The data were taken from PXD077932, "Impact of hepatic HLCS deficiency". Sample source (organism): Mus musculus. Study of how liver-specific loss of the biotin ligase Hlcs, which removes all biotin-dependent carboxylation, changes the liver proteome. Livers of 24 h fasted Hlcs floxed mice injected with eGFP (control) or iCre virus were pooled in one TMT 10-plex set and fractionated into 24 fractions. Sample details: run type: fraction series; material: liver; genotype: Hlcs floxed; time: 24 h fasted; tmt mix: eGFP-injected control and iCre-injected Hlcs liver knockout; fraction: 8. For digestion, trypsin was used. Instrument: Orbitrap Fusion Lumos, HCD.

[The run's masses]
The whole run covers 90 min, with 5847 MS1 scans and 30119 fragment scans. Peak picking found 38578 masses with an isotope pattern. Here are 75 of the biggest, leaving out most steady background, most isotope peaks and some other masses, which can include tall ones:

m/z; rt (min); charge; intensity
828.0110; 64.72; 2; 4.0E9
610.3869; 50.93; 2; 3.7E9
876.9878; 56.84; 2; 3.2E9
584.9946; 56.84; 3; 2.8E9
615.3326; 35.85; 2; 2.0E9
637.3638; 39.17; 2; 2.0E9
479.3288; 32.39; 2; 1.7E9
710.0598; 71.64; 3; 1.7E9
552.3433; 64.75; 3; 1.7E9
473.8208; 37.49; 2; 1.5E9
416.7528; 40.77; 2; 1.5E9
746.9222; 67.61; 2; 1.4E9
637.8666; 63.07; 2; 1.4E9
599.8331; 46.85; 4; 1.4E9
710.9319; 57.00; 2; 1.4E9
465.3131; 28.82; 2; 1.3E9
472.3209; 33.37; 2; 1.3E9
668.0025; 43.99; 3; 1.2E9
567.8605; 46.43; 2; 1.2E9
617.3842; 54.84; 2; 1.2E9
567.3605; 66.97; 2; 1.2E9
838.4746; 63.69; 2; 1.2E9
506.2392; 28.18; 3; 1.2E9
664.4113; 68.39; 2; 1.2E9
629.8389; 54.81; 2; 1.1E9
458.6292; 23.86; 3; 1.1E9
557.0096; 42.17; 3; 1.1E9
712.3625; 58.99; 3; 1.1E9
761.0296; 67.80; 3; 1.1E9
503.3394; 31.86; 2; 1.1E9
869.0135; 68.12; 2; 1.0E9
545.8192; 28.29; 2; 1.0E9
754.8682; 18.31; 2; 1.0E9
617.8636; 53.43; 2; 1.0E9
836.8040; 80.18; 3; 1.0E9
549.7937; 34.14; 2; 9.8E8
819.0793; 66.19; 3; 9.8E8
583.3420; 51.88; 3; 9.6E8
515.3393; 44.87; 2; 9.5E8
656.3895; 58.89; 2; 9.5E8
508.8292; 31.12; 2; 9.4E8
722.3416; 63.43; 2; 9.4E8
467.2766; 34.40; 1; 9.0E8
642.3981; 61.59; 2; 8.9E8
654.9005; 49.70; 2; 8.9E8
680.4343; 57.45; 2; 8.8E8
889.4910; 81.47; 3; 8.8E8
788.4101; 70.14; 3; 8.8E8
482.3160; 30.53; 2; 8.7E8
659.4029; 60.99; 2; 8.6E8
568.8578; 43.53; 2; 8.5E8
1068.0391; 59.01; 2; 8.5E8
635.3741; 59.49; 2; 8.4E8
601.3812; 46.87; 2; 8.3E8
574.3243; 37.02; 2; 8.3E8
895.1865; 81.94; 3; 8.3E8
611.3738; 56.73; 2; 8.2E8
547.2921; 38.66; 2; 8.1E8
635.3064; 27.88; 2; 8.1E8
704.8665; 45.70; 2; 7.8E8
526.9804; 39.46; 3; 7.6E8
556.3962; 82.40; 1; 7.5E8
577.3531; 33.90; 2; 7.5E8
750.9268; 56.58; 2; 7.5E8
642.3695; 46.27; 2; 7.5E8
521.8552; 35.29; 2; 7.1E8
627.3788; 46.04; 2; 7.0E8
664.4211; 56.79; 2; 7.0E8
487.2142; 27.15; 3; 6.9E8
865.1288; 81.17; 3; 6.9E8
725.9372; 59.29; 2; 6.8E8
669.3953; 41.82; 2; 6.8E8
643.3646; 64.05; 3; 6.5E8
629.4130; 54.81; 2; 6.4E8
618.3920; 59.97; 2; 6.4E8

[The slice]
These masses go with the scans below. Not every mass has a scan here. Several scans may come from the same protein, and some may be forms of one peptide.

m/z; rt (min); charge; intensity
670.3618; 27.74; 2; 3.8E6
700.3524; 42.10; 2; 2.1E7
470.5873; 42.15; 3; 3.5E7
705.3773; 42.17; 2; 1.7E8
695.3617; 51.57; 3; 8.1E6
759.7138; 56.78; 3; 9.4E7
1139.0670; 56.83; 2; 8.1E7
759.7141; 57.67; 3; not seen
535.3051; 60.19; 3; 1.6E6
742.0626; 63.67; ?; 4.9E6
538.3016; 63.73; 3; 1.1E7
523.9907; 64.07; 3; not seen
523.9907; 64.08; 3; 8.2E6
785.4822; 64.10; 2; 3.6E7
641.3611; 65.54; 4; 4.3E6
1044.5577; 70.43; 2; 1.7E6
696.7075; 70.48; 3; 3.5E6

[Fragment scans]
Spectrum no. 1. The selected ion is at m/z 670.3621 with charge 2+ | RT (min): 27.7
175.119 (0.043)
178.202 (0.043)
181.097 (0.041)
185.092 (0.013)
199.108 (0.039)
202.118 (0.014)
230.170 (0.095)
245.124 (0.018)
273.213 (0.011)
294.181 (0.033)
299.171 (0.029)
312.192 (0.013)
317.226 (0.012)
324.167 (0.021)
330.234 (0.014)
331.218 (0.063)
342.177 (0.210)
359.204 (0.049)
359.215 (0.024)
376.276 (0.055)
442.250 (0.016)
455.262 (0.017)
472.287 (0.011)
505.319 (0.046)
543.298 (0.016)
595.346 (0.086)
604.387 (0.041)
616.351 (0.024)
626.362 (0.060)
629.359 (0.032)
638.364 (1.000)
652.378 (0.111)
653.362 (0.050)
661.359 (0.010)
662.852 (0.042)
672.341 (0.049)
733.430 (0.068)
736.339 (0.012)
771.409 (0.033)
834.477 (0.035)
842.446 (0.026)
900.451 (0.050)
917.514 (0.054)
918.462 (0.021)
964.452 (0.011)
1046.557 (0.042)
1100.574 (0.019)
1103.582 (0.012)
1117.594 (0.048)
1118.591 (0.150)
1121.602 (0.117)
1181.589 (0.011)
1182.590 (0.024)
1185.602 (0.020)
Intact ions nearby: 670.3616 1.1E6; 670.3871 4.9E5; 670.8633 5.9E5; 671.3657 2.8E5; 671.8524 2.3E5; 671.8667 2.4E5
Candidates, best first:
1) [TMT6plex]-EM[Oxidation]TEVEK[TMT6plex], fairly high
Source protein: ATP-binding cassette sub-family B member 10, mitochondrial (Abcb10, Q9JI39)
What each peak is: 638.364 (precursor-CH4SO(2+)) | 230.170 (cleaved tag) | 733.430 (y4) | 331.218 (a1) | 376.276 (y1) | 917.514 (y6-CH4SO) | 900.451 (b6-CH4SO) | 672.341 (b4-CH4SO) | 505.319 (y2) | 604.387 (y3) | 834.477 (y5) | 771.409 (b5-CH4SO) | 359.215 (b1) | 543.298 (b3-CH4SO) | 442.250 (b2-CH4SO) | 736.339 (b4) | 964.452 (b6) | 661.359 (precursor-H2O(2+))

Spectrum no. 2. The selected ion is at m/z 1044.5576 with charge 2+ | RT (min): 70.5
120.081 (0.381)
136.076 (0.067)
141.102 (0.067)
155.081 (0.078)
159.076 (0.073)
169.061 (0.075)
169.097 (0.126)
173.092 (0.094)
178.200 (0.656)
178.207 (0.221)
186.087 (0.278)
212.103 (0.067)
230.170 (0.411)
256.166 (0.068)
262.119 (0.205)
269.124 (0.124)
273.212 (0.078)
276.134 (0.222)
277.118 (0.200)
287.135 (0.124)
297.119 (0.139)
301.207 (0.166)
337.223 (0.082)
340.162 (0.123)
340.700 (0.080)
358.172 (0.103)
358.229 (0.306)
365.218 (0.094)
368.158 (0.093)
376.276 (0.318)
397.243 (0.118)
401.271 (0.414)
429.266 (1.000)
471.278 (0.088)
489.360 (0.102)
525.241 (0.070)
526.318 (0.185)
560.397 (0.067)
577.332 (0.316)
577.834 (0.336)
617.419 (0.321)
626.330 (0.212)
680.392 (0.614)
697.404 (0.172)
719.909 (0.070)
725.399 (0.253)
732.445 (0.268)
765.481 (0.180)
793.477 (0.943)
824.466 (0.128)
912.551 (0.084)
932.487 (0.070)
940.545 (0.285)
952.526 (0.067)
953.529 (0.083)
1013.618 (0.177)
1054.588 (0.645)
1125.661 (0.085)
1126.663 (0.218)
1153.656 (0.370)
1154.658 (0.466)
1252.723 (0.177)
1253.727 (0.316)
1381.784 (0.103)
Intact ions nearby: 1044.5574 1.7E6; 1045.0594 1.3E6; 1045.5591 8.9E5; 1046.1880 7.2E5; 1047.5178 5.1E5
Candidates, best first:
1) [TMT6plex]-AGAPPGLFNVVQGGAATGQF, high
Source protein: 4-trimethylaminobutyraldehyde dehydrogenase (Aldh9a1, Q9JLJ2)
What each peak is: 429.266 (b3) | 793.477 (b7) | 1054.588 (b9) | 680.392 (b6) | 1154.658 (b10 M+1) | 401.271 (a3) | 230.170 (cleaved tag) | 120.081 (imm F) | 1153.656 (b10) | 358.229 (b2) | 940.545 (b8) | 186.087 (int QG) | 276.134 (y2-H2O) | 626.330 (int PPGLFN) | 262.119 (int FN) | 277.118 (y2-NH3) | 526.318 (b4) | 765.481 (a7) | 1252.723 (b11) | 301.207 (b1) | 169.097 (int AP) | 269.124 (int TGQ-H2O) | 287.135 (int TGQ) | 358.172 (int ATGQ) | 173.092 (int AT) | 365.218 (int PPGL) | 1125.661 (a10) | 912.551 (a8) | 155.081 (int PG) | 273.212 (a1) | 159.076 (int TG) | 141.102 (int AP-CO)

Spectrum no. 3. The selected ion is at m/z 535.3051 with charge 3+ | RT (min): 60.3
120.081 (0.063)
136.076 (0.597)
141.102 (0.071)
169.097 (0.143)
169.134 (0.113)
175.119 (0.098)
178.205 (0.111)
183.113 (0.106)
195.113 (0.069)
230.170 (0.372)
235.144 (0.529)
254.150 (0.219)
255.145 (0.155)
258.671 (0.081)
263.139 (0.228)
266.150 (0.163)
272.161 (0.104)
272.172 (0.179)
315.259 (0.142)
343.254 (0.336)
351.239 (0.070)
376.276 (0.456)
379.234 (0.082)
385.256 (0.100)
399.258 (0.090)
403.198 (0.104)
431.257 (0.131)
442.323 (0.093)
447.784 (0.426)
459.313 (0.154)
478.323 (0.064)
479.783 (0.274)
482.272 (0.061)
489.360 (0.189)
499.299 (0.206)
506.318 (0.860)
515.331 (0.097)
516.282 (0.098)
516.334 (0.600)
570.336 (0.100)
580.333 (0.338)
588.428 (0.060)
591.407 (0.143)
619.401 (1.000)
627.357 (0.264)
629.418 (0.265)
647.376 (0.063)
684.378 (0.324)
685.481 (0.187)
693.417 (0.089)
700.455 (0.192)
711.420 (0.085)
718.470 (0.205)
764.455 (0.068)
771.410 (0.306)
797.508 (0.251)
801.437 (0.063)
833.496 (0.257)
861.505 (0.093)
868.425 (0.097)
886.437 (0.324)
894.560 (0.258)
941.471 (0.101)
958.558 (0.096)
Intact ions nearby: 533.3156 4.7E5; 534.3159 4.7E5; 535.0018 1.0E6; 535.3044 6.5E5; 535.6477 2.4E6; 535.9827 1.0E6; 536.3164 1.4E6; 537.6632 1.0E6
Candidates, best first:
1) [TMT6plex]-IYLVDSGGANLPR, high
Source protein: Methylcrotonoyl-CoA carboxylase beta chain, mitochondrial (Mccc2, Q3ULD5)
What each peak is: 619.401 (b3) | 506.318 (b2) | 136.076 (imm Y) | 230.170 (cleaved tag) | 343.254 (b1) | 684.378 (y7) | 886.437 (y9) | 771.410 (y8) | 627.357 (y6) | 833.496 (b5) | 499.299 (y4) | 718.470 (b4) | 700.455 (b4-H2O) | 272.172 (y2) | 255.145 (y2-NH3) | 591.407 (a3) | 315.259 (a1) | 385.256 (y3) | 570.336 (y5) | 175.119 (y1) | 868.425 (y9-H2O) | 478.323 (a2) | 482.272 (y4-NH3)

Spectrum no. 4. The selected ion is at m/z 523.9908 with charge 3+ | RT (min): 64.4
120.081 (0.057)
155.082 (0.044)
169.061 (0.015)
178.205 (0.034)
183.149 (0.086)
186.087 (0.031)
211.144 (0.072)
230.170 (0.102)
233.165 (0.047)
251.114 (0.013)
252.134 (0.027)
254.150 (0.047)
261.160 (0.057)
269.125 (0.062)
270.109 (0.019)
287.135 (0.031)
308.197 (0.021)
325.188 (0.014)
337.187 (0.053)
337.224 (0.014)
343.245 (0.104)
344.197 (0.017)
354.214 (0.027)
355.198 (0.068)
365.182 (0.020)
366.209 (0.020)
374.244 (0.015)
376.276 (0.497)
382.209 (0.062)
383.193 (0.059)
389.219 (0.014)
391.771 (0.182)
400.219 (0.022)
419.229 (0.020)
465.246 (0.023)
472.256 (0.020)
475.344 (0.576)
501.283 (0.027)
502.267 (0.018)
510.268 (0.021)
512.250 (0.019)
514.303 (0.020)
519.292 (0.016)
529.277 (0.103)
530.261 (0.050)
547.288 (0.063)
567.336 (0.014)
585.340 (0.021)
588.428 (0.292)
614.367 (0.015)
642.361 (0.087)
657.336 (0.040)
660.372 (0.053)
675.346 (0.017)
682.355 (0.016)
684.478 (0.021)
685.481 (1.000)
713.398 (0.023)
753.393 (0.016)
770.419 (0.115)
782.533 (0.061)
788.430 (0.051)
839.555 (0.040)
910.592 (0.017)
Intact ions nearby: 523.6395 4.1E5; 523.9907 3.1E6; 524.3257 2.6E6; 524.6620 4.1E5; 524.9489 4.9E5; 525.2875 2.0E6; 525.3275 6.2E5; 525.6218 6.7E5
Candidates, best first:
1) QGTIFLAGPPLVK[TMT6plex], high
Source protein: Methylcrotonoyl-CoA carboxylase beta chain, mitochondrial (Mccc2, Q3ULD5)
What each peak is: 685.481 (y4) | 475.344 (y2) | 376.276 (y1) | 588.428 (y3) | 391.771 (y5(2+)) | 770.419 (b8-H2O) | 343.245 (y4(2+)) | 529.277 (b5-H2O) | 230.170 (cleaved tag) | 642.361 (b6-H2O) | 183.149 (int PL-CO) | 211.144 (int PL) | 547.288 (b5) | 382.209 (b4-H2O) | 269.125 (b3-H2O) | 782.533 (y5) | 383.193 (b4-NH3) | 120.081 (imm F) | 261.160 (int IF) | 660.372 (b6) | 788.430 (b8) | 530.261 (b5-NH3) | 233.165 (int IF-CO) | 155.082 (int GP) | 839.555 (y6) | 186.087 (b2) | 287.135 (b3) | 252.134 (int GPP) | 713.398 (b7-H2O) | 400.219 (b4) | 308.197 (int PPL) | 419.229 (int GTIF) | 270.109 (b3-NH3) | 910.592 (y7) | 519.292 (a5) | 169.061 (b2-NH3) | 374.244 (int IFL) | 389.219 (int FLAG)

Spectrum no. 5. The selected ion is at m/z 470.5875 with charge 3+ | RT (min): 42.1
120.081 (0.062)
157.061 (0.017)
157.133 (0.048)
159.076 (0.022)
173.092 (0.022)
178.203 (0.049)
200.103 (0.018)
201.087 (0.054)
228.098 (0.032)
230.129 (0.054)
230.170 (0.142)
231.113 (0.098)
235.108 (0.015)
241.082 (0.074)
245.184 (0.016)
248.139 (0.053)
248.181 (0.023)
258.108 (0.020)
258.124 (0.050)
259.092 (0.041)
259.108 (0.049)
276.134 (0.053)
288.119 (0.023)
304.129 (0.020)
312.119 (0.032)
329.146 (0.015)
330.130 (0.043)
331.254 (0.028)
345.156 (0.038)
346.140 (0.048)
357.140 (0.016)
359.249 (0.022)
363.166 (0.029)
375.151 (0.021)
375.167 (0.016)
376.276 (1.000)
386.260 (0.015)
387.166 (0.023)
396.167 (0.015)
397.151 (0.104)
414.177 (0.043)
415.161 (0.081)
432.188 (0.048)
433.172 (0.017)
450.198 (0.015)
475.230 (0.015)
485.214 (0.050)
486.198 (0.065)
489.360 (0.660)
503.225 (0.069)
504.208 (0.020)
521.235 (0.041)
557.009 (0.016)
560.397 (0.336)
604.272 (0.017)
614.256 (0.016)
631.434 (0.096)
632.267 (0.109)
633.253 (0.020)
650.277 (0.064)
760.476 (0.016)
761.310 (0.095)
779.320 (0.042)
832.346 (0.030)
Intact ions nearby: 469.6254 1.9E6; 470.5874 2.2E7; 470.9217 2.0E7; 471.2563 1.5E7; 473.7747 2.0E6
Candidates, best first:
1) QFSSAEEAALK[TMT6plex], high
Source protein: Methylcrotonoyl-CoA carboxylase beta chain, mitochondrial (Mccc2, Q3ULD5)
What each peak is: 376.276 (y1) | 489.360 (y2) | 560.397 (y3) | 230.170 (cleaved tag) | 632.267 (b6-H2O) | 631.434 (y4) | 761.310 (b7-H2O) | 241.082 (int EE-H2O) | 503.225 (b5-H2O) | 650.277 (b6) | 120.081 (imm F) | 201.087 (int AE) | 248.139 (a2) | 276.134 (b2) | 258.124 (b2-H2O) | 259.108 (b2-NH3) | 432.188 (b4-H2O) | 346.140 (b3-NH3) | 330.130 (int AEE) | 779.320 (b7) | 521.235 (b5) | 259.092 (int EE) | 345.156 (b3-H2O) | 312.119 (int AEE-H2O) | 832.346 (b8-H2O) | 363.166 (b3) | 288.119 (int SAE) | 359.249 (y1-NH3) | 159.076 (int SA) | 173.092 (int AE-CO) | 375.151 (int SSAE) | 633.253 (b6-NH3) | 504.208 (b5-NH3) | 433.172 (b4-NH3) | 760.476 (y5) | 245.184 (y2(2+)) | 235.108 (int FS) | 450.198 (b4)

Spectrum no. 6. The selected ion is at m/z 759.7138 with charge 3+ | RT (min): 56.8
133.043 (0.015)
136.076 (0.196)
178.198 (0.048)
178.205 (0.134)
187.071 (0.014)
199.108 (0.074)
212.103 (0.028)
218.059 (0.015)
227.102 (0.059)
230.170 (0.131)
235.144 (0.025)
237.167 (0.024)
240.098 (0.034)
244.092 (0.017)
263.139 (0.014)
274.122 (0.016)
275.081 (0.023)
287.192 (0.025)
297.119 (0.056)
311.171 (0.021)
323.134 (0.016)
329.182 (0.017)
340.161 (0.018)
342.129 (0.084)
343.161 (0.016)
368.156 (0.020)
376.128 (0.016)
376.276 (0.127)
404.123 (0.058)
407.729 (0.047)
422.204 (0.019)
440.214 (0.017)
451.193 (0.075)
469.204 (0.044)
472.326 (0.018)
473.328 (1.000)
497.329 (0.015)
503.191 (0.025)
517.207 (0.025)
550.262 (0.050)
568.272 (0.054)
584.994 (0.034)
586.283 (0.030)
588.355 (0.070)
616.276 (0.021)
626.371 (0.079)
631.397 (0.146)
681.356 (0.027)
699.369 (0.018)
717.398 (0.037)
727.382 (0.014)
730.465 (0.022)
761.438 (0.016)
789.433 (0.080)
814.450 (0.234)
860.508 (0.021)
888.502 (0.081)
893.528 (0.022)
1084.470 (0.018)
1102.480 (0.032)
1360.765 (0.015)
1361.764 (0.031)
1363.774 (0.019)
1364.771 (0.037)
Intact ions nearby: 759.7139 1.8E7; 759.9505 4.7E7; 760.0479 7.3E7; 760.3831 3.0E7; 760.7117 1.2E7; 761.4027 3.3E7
Candidates, best first:
1) EQGATVLC[Carbamidomethyl]GGEVYVPEDPK[TMT6plex], high
Source protein: 4-trimethylaminobutyraldehyde dehydrogenase (Aldh9a1, Q9JLJ2)
What each peak is: 473.328 (y2) | 814.450 (y5) | 136.076 (imm Y) | 230.170 (cleaved tag) | 376.276 (y1) | 342.129 (int PED) | 199.108 (int PE-CO) | 588.355 (y3) | 227.102 (int PE) | 404.123 (int C[Carbamidomethyl]GGE) | 297.119 (b3-H2O) | 568.272 (b6-H2O) | 407.729 (y5(2+)) | 469.204 (b5-H2O) | 717.398 (y4) | 240.098 (b2-H2O) | 1102.480 (b11) | 586.283 (b6) | 681.356 (y10(2+)) | 235.144 (int VY-CO) | 237.167 (y2(2+)) | 275.081 (int C[Carbamidomethyl]GG) | 368.156 (b4-H2O) | 699.369 (b7) | 1084.470 (b11-H2O) | 329.182 (int GATV) | 244.092 (int GGE) | 343.161 (int GGEV) | 274.122 (int LC[Carbamidomethyl]) | 133.043 (imm C(cam)) | 218.059 (int C[Carbamidomethyl]G) | 263.139 (int VY) | 187.071 (int GE)

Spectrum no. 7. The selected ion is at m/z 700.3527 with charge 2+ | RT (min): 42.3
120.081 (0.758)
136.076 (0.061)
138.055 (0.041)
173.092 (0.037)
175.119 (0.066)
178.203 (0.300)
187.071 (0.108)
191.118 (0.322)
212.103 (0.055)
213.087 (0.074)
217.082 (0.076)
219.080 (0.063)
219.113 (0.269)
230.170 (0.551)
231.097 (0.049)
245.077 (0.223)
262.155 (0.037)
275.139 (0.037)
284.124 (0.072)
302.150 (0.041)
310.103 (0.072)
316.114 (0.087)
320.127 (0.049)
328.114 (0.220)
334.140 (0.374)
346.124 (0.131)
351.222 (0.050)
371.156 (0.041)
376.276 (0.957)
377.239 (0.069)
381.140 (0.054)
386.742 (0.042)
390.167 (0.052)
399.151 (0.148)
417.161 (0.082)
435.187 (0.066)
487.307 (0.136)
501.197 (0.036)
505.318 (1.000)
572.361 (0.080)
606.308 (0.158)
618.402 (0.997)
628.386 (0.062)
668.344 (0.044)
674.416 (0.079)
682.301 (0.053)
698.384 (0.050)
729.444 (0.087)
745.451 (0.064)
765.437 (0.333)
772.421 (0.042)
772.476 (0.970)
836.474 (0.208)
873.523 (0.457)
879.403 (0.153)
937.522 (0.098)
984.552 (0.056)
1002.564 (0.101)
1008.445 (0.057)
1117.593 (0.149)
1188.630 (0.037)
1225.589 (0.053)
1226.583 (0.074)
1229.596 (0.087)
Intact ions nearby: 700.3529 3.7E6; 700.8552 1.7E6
Candidates, best first:
1) FADETAM[Oxidation]LEK[TMT6plex], high
Source protein: Prolyl-tRNA synthetase associated domain-containing protein 1 (Prorsd1, Q9D820)
What each peak is: 505.318 (y2) | 618.402 (y3) | 772.476 (y5-CH4SO) | 376.276 (y1) | 120.081 (imm F) | 230.170 (cleaved tag) | 873.523 (y6-CH4SO) | 334.140 (b3) | 765.437 (y4) | 191.118 (a2) | 219.113 (b2) | 245.077 (int DE) | 328.114 (int DET-H2O) | 836.474 (y5) | 1117.593 (y8-CH4SO) | 487.307 (y2-H2O) | 346.124 (int DET) | 187.071 (int AD) | 1002.564 (y7-CH4SO) | 937.522 (y6) | 316.114 (int ADE) | 417.161 (int ADET) | 217.082 (int DE-CO) | 213.087 (int ET-H2O) | 219.080 (int AM[Oxidation]) | 390.167 (int M[Oxidation]LE) | 231.097 (int ET) | 320.127 (int TAM[Oxidation]) | 173.092 (int TA) | 1188.630 (y9-CH4SO)

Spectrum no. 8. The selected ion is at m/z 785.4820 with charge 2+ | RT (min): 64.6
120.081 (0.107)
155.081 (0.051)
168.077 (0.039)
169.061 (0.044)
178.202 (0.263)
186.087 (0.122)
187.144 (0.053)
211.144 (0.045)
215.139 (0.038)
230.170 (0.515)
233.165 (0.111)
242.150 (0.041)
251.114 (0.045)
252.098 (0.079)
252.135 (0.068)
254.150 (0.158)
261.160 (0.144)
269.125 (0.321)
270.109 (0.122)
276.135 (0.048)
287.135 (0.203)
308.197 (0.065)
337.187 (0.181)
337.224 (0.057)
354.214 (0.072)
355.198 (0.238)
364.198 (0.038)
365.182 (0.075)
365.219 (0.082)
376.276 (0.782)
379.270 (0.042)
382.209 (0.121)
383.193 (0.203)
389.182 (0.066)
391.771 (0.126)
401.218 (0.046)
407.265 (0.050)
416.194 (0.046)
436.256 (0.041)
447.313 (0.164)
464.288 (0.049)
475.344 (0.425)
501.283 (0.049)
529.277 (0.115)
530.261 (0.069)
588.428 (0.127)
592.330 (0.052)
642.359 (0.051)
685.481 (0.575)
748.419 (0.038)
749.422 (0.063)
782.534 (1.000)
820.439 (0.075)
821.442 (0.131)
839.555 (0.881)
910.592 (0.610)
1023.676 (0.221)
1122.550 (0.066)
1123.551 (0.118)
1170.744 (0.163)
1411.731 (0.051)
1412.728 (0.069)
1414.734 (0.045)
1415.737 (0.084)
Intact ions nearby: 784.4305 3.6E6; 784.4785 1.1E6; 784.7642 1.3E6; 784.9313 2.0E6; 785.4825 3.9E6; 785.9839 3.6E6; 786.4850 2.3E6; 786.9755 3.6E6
Same neutral mass as scan 4, in a different charge state and at about the same time. Shared peaks include scan 4's b3, y1, y2, y3, y4, y5, y6 and y7.
Candidates, best first:
1) QGTIFLAGPPLVK[TMT6plex], high
Source protein: Methylcrotonoyl-CoA carboxylase beta chain, mitochondrial (Mccc2, Q3ULD5)
What each peak is: 782.534 (y5) | 839.555 (y6) | 376.276 (y1) | 910.592 (y7) | 685.481 (y4) | 230.170 (cleaved tag) | 475.344 (y2) | 269.125 (b3-H2O) | 1023.676 (y8) | 287.135 (b3) | 383.193 (b4-NH3) | 1170.744 (y9) | 261.160 (int IF) | 588.428 (y3) | 186.087 (b2) | 270.109 (b3-NH3) | 382.209 (b4-H2O) | 529.277 (b5-H2O) | 233.165 (int IF-CO) | 120.081 (imm F) | 365.219 (int GPPL) | 530.261 (b5-NH3) | 252.135 (int GPP) | 308.197 (int PPL) | 187.144 (int TI-CO) | 155.081 (int GP) | 642.359 (b6-H2O) | 407.265 (int PPLV) | 211.144 (int PL) | 169.061 (b2-NH3) | 242.150 (int LAG) | 168.077 (b2-H2O) | 215.139 (int TI)

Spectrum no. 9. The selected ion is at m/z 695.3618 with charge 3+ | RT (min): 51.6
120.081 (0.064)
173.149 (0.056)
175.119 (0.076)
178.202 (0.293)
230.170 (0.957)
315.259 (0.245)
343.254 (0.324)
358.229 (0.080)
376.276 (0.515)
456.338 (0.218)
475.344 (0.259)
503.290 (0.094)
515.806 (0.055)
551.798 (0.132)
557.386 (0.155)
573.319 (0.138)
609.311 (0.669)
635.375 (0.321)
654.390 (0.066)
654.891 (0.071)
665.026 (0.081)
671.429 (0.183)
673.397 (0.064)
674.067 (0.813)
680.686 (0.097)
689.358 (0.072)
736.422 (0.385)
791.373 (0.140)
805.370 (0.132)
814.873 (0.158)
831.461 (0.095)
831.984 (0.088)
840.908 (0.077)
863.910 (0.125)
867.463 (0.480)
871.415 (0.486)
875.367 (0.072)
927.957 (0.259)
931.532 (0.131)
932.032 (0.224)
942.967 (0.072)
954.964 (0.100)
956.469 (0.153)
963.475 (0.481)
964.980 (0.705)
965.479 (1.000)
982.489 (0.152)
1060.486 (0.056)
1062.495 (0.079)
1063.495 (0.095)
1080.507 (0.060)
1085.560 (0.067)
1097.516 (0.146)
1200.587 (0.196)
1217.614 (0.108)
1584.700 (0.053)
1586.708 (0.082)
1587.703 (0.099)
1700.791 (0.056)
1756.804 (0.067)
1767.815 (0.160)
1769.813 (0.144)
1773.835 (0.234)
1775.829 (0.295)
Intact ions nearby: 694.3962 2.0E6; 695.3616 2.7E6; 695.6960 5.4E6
Candidates, best first:
1) [TMT6plex]-ILTNC[Carbamidomethyl]RDDMTC[Carbamidomethyl]VK[TMT6plex], high
Source protein: 4-trimethylaminobutyraldehyde dehydrogenase (Aldh9a1, Q9JLJ2)
What each peak is: 230.170 (cleaved tag) | 609.311 (b8(2+)) | 376.276 (y1) | 871.415 (y12(2+)) | 867.463 (y5) | 736.422 (y4) | 343.254 (b1) | 635.375 (y3) | 475.344 (y2) | 315.259 (a1) | 456.338 (b2) | 1200.587 (b8-NH3) | 671.429 (b4) | 814.873 (y11(2+)) | 557.386 (b3) | 982.489 (y6) | 1097.516 (y7) | 805.370 (b11(2+)) | 551.798 (b7(2+)) | 1217.614 (b8) | 831.461 (b5) | 689.358 (precursor-H2O(3+)) | 1085.560 (b7-NH3)

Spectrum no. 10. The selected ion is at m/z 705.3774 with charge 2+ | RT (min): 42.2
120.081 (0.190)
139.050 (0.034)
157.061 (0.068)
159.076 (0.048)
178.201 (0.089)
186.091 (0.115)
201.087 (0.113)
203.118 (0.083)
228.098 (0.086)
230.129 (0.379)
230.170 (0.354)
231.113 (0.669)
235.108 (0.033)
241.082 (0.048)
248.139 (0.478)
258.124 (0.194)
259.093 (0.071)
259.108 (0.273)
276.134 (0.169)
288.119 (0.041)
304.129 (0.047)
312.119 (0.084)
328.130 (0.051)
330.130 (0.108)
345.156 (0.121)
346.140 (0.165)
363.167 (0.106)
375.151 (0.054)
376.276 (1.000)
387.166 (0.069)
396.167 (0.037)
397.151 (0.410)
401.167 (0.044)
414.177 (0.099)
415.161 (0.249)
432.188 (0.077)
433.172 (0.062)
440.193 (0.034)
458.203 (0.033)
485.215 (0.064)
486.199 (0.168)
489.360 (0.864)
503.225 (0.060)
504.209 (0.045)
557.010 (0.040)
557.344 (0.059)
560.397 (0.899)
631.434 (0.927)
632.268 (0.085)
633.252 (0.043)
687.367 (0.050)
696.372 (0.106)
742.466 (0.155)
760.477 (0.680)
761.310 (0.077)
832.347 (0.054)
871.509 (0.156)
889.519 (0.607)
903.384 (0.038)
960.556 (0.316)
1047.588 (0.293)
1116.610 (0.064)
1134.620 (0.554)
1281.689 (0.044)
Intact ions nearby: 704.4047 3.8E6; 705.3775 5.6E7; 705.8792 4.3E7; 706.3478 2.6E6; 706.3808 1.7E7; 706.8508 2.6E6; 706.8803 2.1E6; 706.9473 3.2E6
Same neutral mass as scan 5, in a different charge state and at about the same time. The peaks in common include scan 5's b2, b3, y1, y2, y3, y4 and y5.
Candidates, best first:
1) QFSSAEEAALK[TMT6plex], high
Source protein: Methylcrotonoyl-CoA carboxylase beta chain, mitochondrial (Mccc2, Q3ULD5)
What each peak is: 376.276 (y1) | 631.434 (y4) | 560.397 (y3) | 489.360 (y2) | 760.477 (y5) | 889.519 (y6) | 1134.620 (y9) | 248.139 (a2) | 230.170 (cleaved tag) | 960.556 (y7) | 1047.588 (y8) | 259.108 (b2-NH3) | 258.124 (b2-H2O) | 120.081 (imm F) | 276.134 (b2) | 346.140 (b3-NH3) | 871.509 (y6-H2O) | 742.466 (y5-H2O) | 345.156 (b3-H2O) | 201.087 (int AE) | 330.130 (int AEE) | 696.372 (precursor-H2O(2+)) | 363.167 (b3) | 632.268 (b6-H2O) | 312.119 (int AEE-H2O) | 761.310 (b7-H2O) | 432.188 (b4-H2O) | 259.093 (int EE) | 1116.610 (y9-H2O) | 433.172 (b4-NH3) | 503.225 (b5-H2O) | 832.347 (b8-H2O) | 375.151 (int SSAE) | 159.076 (int SA) | 241.082 (int EE-H2O) | 504.209 (b5-NH3) | 1281.689 (y10) | 401.167 (int AEEA) | 633.252 (b6-NH3) | 288.119 (int SAE) | 903.384 (b9-H2O) | 235.108 (int FS)

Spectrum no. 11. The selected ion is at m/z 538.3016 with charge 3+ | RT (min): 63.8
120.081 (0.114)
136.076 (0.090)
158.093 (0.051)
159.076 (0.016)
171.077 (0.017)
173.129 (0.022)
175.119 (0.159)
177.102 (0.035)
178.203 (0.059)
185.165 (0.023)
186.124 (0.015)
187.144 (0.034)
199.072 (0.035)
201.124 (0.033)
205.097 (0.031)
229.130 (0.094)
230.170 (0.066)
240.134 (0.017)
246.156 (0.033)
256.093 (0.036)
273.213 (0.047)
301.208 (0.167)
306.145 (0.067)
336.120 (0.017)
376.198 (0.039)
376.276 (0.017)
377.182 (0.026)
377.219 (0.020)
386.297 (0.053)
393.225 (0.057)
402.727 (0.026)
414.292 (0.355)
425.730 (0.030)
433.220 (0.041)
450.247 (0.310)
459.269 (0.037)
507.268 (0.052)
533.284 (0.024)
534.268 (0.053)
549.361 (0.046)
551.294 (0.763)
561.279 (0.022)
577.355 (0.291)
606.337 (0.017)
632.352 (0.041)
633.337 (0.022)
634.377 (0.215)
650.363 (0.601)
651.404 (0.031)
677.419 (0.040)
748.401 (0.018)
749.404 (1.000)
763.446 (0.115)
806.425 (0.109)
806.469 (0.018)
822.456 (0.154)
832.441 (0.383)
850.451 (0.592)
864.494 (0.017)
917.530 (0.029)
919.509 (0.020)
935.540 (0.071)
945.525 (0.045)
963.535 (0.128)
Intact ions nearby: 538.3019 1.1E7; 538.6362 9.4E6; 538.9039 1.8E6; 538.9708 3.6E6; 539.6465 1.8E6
Candidates, best first:
1) [TMT6plex]-ALYGDTLVTGFAR, high
Source protein: Methylcrotonoyl-CoA carboxylase beta chain, mitochondrial (Mccc2, Q3ULD5)
What each peak is: 749.404 (b5) | 551.294 (y5) | 650.363 (y6) | 850.451 (b6) | 832.441 (b6-H2O) | 414.292 (b2) | 450.247 (y4) | 577.355 (b3) | 634.377 (b4) | 301.208 (b1) | 175.119 (y1) | 822.456 (a6) | 963.535 (b7) | 763.446 (y7) | 120.081 (imm F) | 229.130 (y2-NH3) | 136.076 (imm Y) | 935.540 (a7) | 306.145 (int TGF) | 230.170 (cleaved tag) | 393.225 (y3) | 386.297 (a2) | 534.268 (y5-NH3) | 158.093 (y1-NH3) | 273.213 (a1) | 549.361 (a3) | 945.525 (b7-H2O) | 632.352 (y6-H2O) | 433.220 (y4-NH3) | 376.198 (y3-NH3) | 177.102 (int GF-CO) | 246.156 (y2) | 201.124 (int VT) | 205.097 (int GF) | 377.182 (int TGFA) | 533.284 (y5-H2O) | 173.129 (int VT-CO) | 633.337 (y6-NH3) | 864.494 (y8) | 336.120 (int YGD) | 159.076 (int TG)

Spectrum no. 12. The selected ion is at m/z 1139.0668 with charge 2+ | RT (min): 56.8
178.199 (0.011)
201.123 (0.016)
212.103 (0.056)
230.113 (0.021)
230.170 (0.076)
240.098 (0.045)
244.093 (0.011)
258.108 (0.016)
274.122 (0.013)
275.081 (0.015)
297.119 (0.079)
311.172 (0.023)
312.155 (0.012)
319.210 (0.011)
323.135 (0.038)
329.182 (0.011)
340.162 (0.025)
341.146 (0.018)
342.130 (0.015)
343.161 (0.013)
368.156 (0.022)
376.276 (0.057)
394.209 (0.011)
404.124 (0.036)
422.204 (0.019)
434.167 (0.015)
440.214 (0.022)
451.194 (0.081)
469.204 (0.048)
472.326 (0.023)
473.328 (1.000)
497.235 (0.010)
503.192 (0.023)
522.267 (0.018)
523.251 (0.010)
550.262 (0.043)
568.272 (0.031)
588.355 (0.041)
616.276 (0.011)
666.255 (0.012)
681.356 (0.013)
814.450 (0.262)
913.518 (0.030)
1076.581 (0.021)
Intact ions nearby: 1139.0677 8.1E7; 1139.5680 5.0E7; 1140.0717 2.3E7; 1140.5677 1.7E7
The same neutral mass as scan 6, in a different charge state and at about the same time. Shared peaks include scan 6's y1, y2, y3, y5 and y10(2+).
Candidates, best first:
1) EQGATVLC[Carbamidomethyl]GGEVYVPEDPK[TMT6plex], fairly high
Source protein: 4-trimethylaminobutyraldehyde dehydrogenase (Aldh9a1, Q9JLJ2)
What each peak is: 473.328 (y2) | 814.450 (y5) | 297.119 (b3-H2O) | 230.170 (cleaved tag) | 376.276 (y1) | 469.204 (b5-H2O) | 240.098 (b2-H2O) | 588.355 (y3) | 404.124 (int C[Carbamidomethyl]GGE) | 568.272 (b6-H2O) | 913.518 (y6) | 368.156 (b4-H2O) | 1076.581 (y7) | 230.113 (a2) | 201.123 (int TV) | 258.108 (b2) | 342.130 (int PED) | 275.081 (int C[Carbamidomethyl]GG) | 681.356 (y10(2+)) | 274.122 (int LC[Carbamidomethyl]) | 343.161 (int GGEV) | 329.182 (int GATV) | 244.093 (int GGE)

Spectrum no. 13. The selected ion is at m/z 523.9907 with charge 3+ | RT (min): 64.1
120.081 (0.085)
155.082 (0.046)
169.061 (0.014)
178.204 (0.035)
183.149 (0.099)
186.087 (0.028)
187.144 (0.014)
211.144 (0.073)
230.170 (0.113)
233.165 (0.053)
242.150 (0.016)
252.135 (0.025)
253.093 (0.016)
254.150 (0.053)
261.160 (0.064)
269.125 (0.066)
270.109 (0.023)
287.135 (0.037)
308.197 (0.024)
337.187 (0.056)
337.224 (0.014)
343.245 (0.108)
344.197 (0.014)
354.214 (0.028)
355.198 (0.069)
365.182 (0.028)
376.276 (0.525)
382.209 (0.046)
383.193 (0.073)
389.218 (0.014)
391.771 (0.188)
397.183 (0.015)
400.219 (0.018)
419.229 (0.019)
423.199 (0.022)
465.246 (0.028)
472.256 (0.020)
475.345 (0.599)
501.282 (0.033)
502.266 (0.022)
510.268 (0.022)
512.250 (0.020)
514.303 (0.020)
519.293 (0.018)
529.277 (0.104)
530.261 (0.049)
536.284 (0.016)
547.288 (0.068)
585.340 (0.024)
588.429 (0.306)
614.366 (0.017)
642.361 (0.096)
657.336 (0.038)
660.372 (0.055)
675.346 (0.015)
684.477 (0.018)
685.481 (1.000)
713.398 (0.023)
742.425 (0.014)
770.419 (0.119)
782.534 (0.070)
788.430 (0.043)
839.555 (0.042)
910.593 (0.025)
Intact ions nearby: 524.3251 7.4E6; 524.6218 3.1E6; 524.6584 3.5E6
Same precursor as scan 4 and at about the same time. Shared peaks include scan 4's y2, y3, y4, y4(2+), y5, y5(2+), y6 and y7.
Candidates, best first:
1) QGTIFLAGPPLVK[TMT6plex], high
Source protein: Methylcrotonoyl-CoA carboxylase beta chain, mitochondrial (Mccc2, Q3ULD5)
What each peak is: 685.481 (y4) | 475.345 (y2) | 376.276 (y1) | 588.429 (y3) | 391.771 (y5(2+)) | 770.419 (b8-H2O) | 230.170 (cleaved tag) | 343.245 (y4(2+)) | 529.277 (b5-H2O) | 183.149 (int PL-CO) | 642.361 (b6-H2O) | 120.081 (imm F) | 211.144 (int PL) | 383.193 (b4-NH3) | 782.534 (y5) | 547.288 (b5) | 269.125 (b3-H2O) | 261.160 (int IF) | 660.372 (b6) | 233.165 (int IF-CO) | 530.261 (b5-NH3) | 155.082 (int GP) | 382.209 (b4-H2O) | 788.430 (b8) | 839.555 (y6) | 287.135 (b3) | 186.087 (b2) | 252.135 (int GPP) | 910.593 (y7) | 308.197 (int PPL) | 713.398 (b7-H2O) | 270.109 (b3-NH3) | 419.229 (int GTIF) | 400.219 (b4) | 519.293 (a5) | 242.150 (int LAG) | 389.218 (int FLAG) | 169.061 (b2-NH3)

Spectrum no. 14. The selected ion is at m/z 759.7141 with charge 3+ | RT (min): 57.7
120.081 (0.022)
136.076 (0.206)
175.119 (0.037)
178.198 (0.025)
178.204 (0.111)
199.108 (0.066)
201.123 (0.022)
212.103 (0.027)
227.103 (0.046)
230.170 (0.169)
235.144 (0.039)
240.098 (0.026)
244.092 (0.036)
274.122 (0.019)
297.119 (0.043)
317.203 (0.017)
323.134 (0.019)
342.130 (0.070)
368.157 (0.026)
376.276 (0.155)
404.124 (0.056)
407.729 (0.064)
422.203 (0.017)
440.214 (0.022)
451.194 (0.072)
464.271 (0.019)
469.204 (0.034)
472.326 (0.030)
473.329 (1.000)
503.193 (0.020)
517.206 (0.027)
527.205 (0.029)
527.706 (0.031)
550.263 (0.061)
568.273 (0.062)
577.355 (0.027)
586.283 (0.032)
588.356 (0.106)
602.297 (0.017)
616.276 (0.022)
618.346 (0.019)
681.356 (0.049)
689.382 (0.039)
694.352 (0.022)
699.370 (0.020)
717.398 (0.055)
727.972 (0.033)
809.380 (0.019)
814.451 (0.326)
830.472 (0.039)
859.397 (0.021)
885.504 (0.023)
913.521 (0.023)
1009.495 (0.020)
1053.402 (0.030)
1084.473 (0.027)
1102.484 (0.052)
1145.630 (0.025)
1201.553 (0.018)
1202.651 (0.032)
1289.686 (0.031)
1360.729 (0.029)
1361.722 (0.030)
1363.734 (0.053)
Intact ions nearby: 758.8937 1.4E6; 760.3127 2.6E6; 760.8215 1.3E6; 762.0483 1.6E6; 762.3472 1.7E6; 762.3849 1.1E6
The same precursor as scan 6. Recurring here: scan 6's b11, y1, y2, y3, y4, y5, y5(2+) and y10(2+).
Candidates, best first:
1) EQGATVLC[Carbamidomethyl]GGEVYVPEDPK[TMT6plex], high
Source protein: 4-trimethylaminobutyraldehyde dehydrogenase (Aldh9a1, Q9JLJ2)
What each peak is: 473.329 (y2) | 814.451 (y5) | 136.076 (imm Y) | 230.170 (cleaved tag) | 376.276 (y1) | 588.356 (y3) | 342.130 (int PED) | 199.108 (int PE-CO) | 407.729 (y5(2+)) | 568.273 (b6-H2O) | 404.124 (int C[Carbamidomethyl]GGE) | 717.398 (y4) | 1102.484 (b11) | 681.356 (y10(2+)) | 227.103 (int PE) | 297.119 (b3-H2O) | 244.092 (int GGE) | 469.204 (b5-H2O) | 586.283 (b6) | 1361.722 (y10) | 1084.473 (b11-H2O) | 240.098 (b2-H2O) | 368.157 (b4-H2O) | 913.521 (y6) | 201.123 (int TV) | 859.397 (b8) | 699.370 (b7) | 274.122 (int LC[Carbamidomethyl]) | 1201.553 (b12)

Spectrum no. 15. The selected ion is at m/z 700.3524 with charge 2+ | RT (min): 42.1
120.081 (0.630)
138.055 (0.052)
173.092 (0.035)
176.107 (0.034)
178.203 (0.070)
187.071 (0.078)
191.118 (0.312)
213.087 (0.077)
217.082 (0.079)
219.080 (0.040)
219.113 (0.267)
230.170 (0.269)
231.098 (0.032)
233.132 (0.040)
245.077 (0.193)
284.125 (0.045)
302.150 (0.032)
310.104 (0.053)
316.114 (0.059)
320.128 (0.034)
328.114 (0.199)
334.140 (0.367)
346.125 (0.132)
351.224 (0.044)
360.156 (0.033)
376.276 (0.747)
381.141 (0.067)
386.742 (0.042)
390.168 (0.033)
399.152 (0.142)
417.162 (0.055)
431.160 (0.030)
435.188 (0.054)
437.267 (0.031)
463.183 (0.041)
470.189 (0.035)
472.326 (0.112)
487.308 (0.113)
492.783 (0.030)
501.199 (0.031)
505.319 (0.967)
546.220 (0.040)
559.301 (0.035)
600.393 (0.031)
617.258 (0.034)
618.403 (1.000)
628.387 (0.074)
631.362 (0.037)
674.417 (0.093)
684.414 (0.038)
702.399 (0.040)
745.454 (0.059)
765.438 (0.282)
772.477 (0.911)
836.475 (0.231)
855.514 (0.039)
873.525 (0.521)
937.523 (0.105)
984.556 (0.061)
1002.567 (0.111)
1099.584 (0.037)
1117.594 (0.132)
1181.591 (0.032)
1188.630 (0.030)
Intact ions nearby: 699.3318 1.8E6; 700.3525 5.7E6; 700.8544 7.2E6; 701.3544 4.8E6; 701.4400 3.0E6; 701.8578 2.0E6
Same precursor as scan 7 and at about the same time. Recurring here: that scan's b2, b3, y1, y2, y3, y4, y5 and y6.
Candidates, best first:
1) FADETAM[Oxidation]LEK[TMT6plex], high
Source protein: Prolyl-tRNA synthetase associated domain-containing protein 1 (Prorsd1, Q9D820)
What each peak is: 618.403 (y3) | 505.319 (y2) | 772.477 (y5-CH4SO) | 376.276 (y1) | 120.081 (imm F) | 873.525 (y6-CH4SO) | 334.140 (b3) | 191.118 (a2) | 765.438 (y4) | 230.170 (cleaved tag) | 219.113 (b2) | 836.475 (y5) | 328.114 (int DET-H2O) | 245.077 (int DE) | 1117.594 (y8-CH4SO) | 346.125 (int DET) | 487.308 (y2-H2O) | 1002.567 (y7-CH4SO) | 937.523 (y6) | 217.082 (int DE-CO) | 187.071 (int AD) | 213.087 (int ET-H2O) | 316.114 (int ADE) | 417.162 (int ADET) | 435.188 (a4) | 463.183 (b4) | 546.220 (b5-H2O) | 219.080 (int AM[Oxidation]) | 173.092 (int TA) | 617.258 (b6-H2O) | 320.128 (int TAM[Oxidation]) | 390.168 (int M[Oxidation]LE) | 231.098 (int ET) | 1181.591 (y8) | 600.393 (y3-H2O) | 1188.630 (y9-CH4SO)

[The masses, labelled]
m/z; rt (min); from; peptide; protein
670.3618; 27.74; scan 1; [TMT6plex]-EM[Oxidation]TEVEK[TMT6plex]; Abcb10
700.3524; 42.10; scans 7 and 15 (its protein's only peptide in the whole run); FADETAM[Oxidation]LEK[TMT6plex]; Prorsd1 (rests on one peptide)
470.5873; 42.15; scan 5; QFSSAEEAALK[TMT6plex]; Mccc2
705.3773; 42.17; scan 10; QFSSAEEAALK[TMT6plex]; Mccc2
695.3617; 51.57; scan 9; [TMT6plex]-ILTNC[Carbamidomethyl]RDDMTC[Carbamidomethyl]VK[TMT6plex]; Aldh9a1
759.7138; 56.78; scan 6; EQGATVLC[Carbamidomethyl]GGEVYVPEDPK[TMT6plex]; Aldh9a1
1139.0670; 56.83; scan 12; EQGATVLC[Carbamidomethyl]GGEVYVPEDPK[TMT6plex]; Aldh9a1
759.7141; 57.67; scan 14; EQGATVLC[Carbamidomethyl]GGEVYVPEDPK[TMT6plex]; Aldh9a1
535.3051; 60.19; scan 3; [TMT6plex]-IYLVDSGGANLPR; Mccc2
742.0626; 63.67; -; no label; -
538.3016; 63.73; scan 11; [TMT6plex]-ALYGDTLVTGFAR; Mccc2
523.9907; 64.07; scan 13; QGTIFLAGPPLVK[TMT6plex]; Mccc2
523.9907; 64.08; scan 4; QGTIFLAGPPLVK[TMT6plex]; Mccc2
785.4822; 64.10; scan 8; QGTIFLAGPPLVK[TMT6plex]; Mccc2
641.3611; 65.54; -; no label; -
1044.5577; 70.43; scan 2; [TMT6plex]-AGAPPGLFNVVQGGAATGQF; Aldh9a1
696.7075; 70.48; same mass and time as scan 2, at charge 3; [TMT6plex]-AGAPPGLFNVVQGGAATGQF; Aldh9a1

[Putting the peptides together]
- Scans 2, 6, 9, 12 and 14: 3 peptides of 4-trimethylaminobutyraldehyde dehydrogenase (Aldh9a1, Q9JLJ2). These scans cover residues 199-218, 348-366 and 377-389 of its 494 residues.
- Scans 3, 4, 5, 8, 10, 11 and 13: 4 peptides of Methylcrotonoyl-CoA carboxylase beta chain, mitochondrial (Mccc2, Q3ULD5). These scans cover residues 168-180, 236-248, 349-361 and 496-506 of its 563 residues.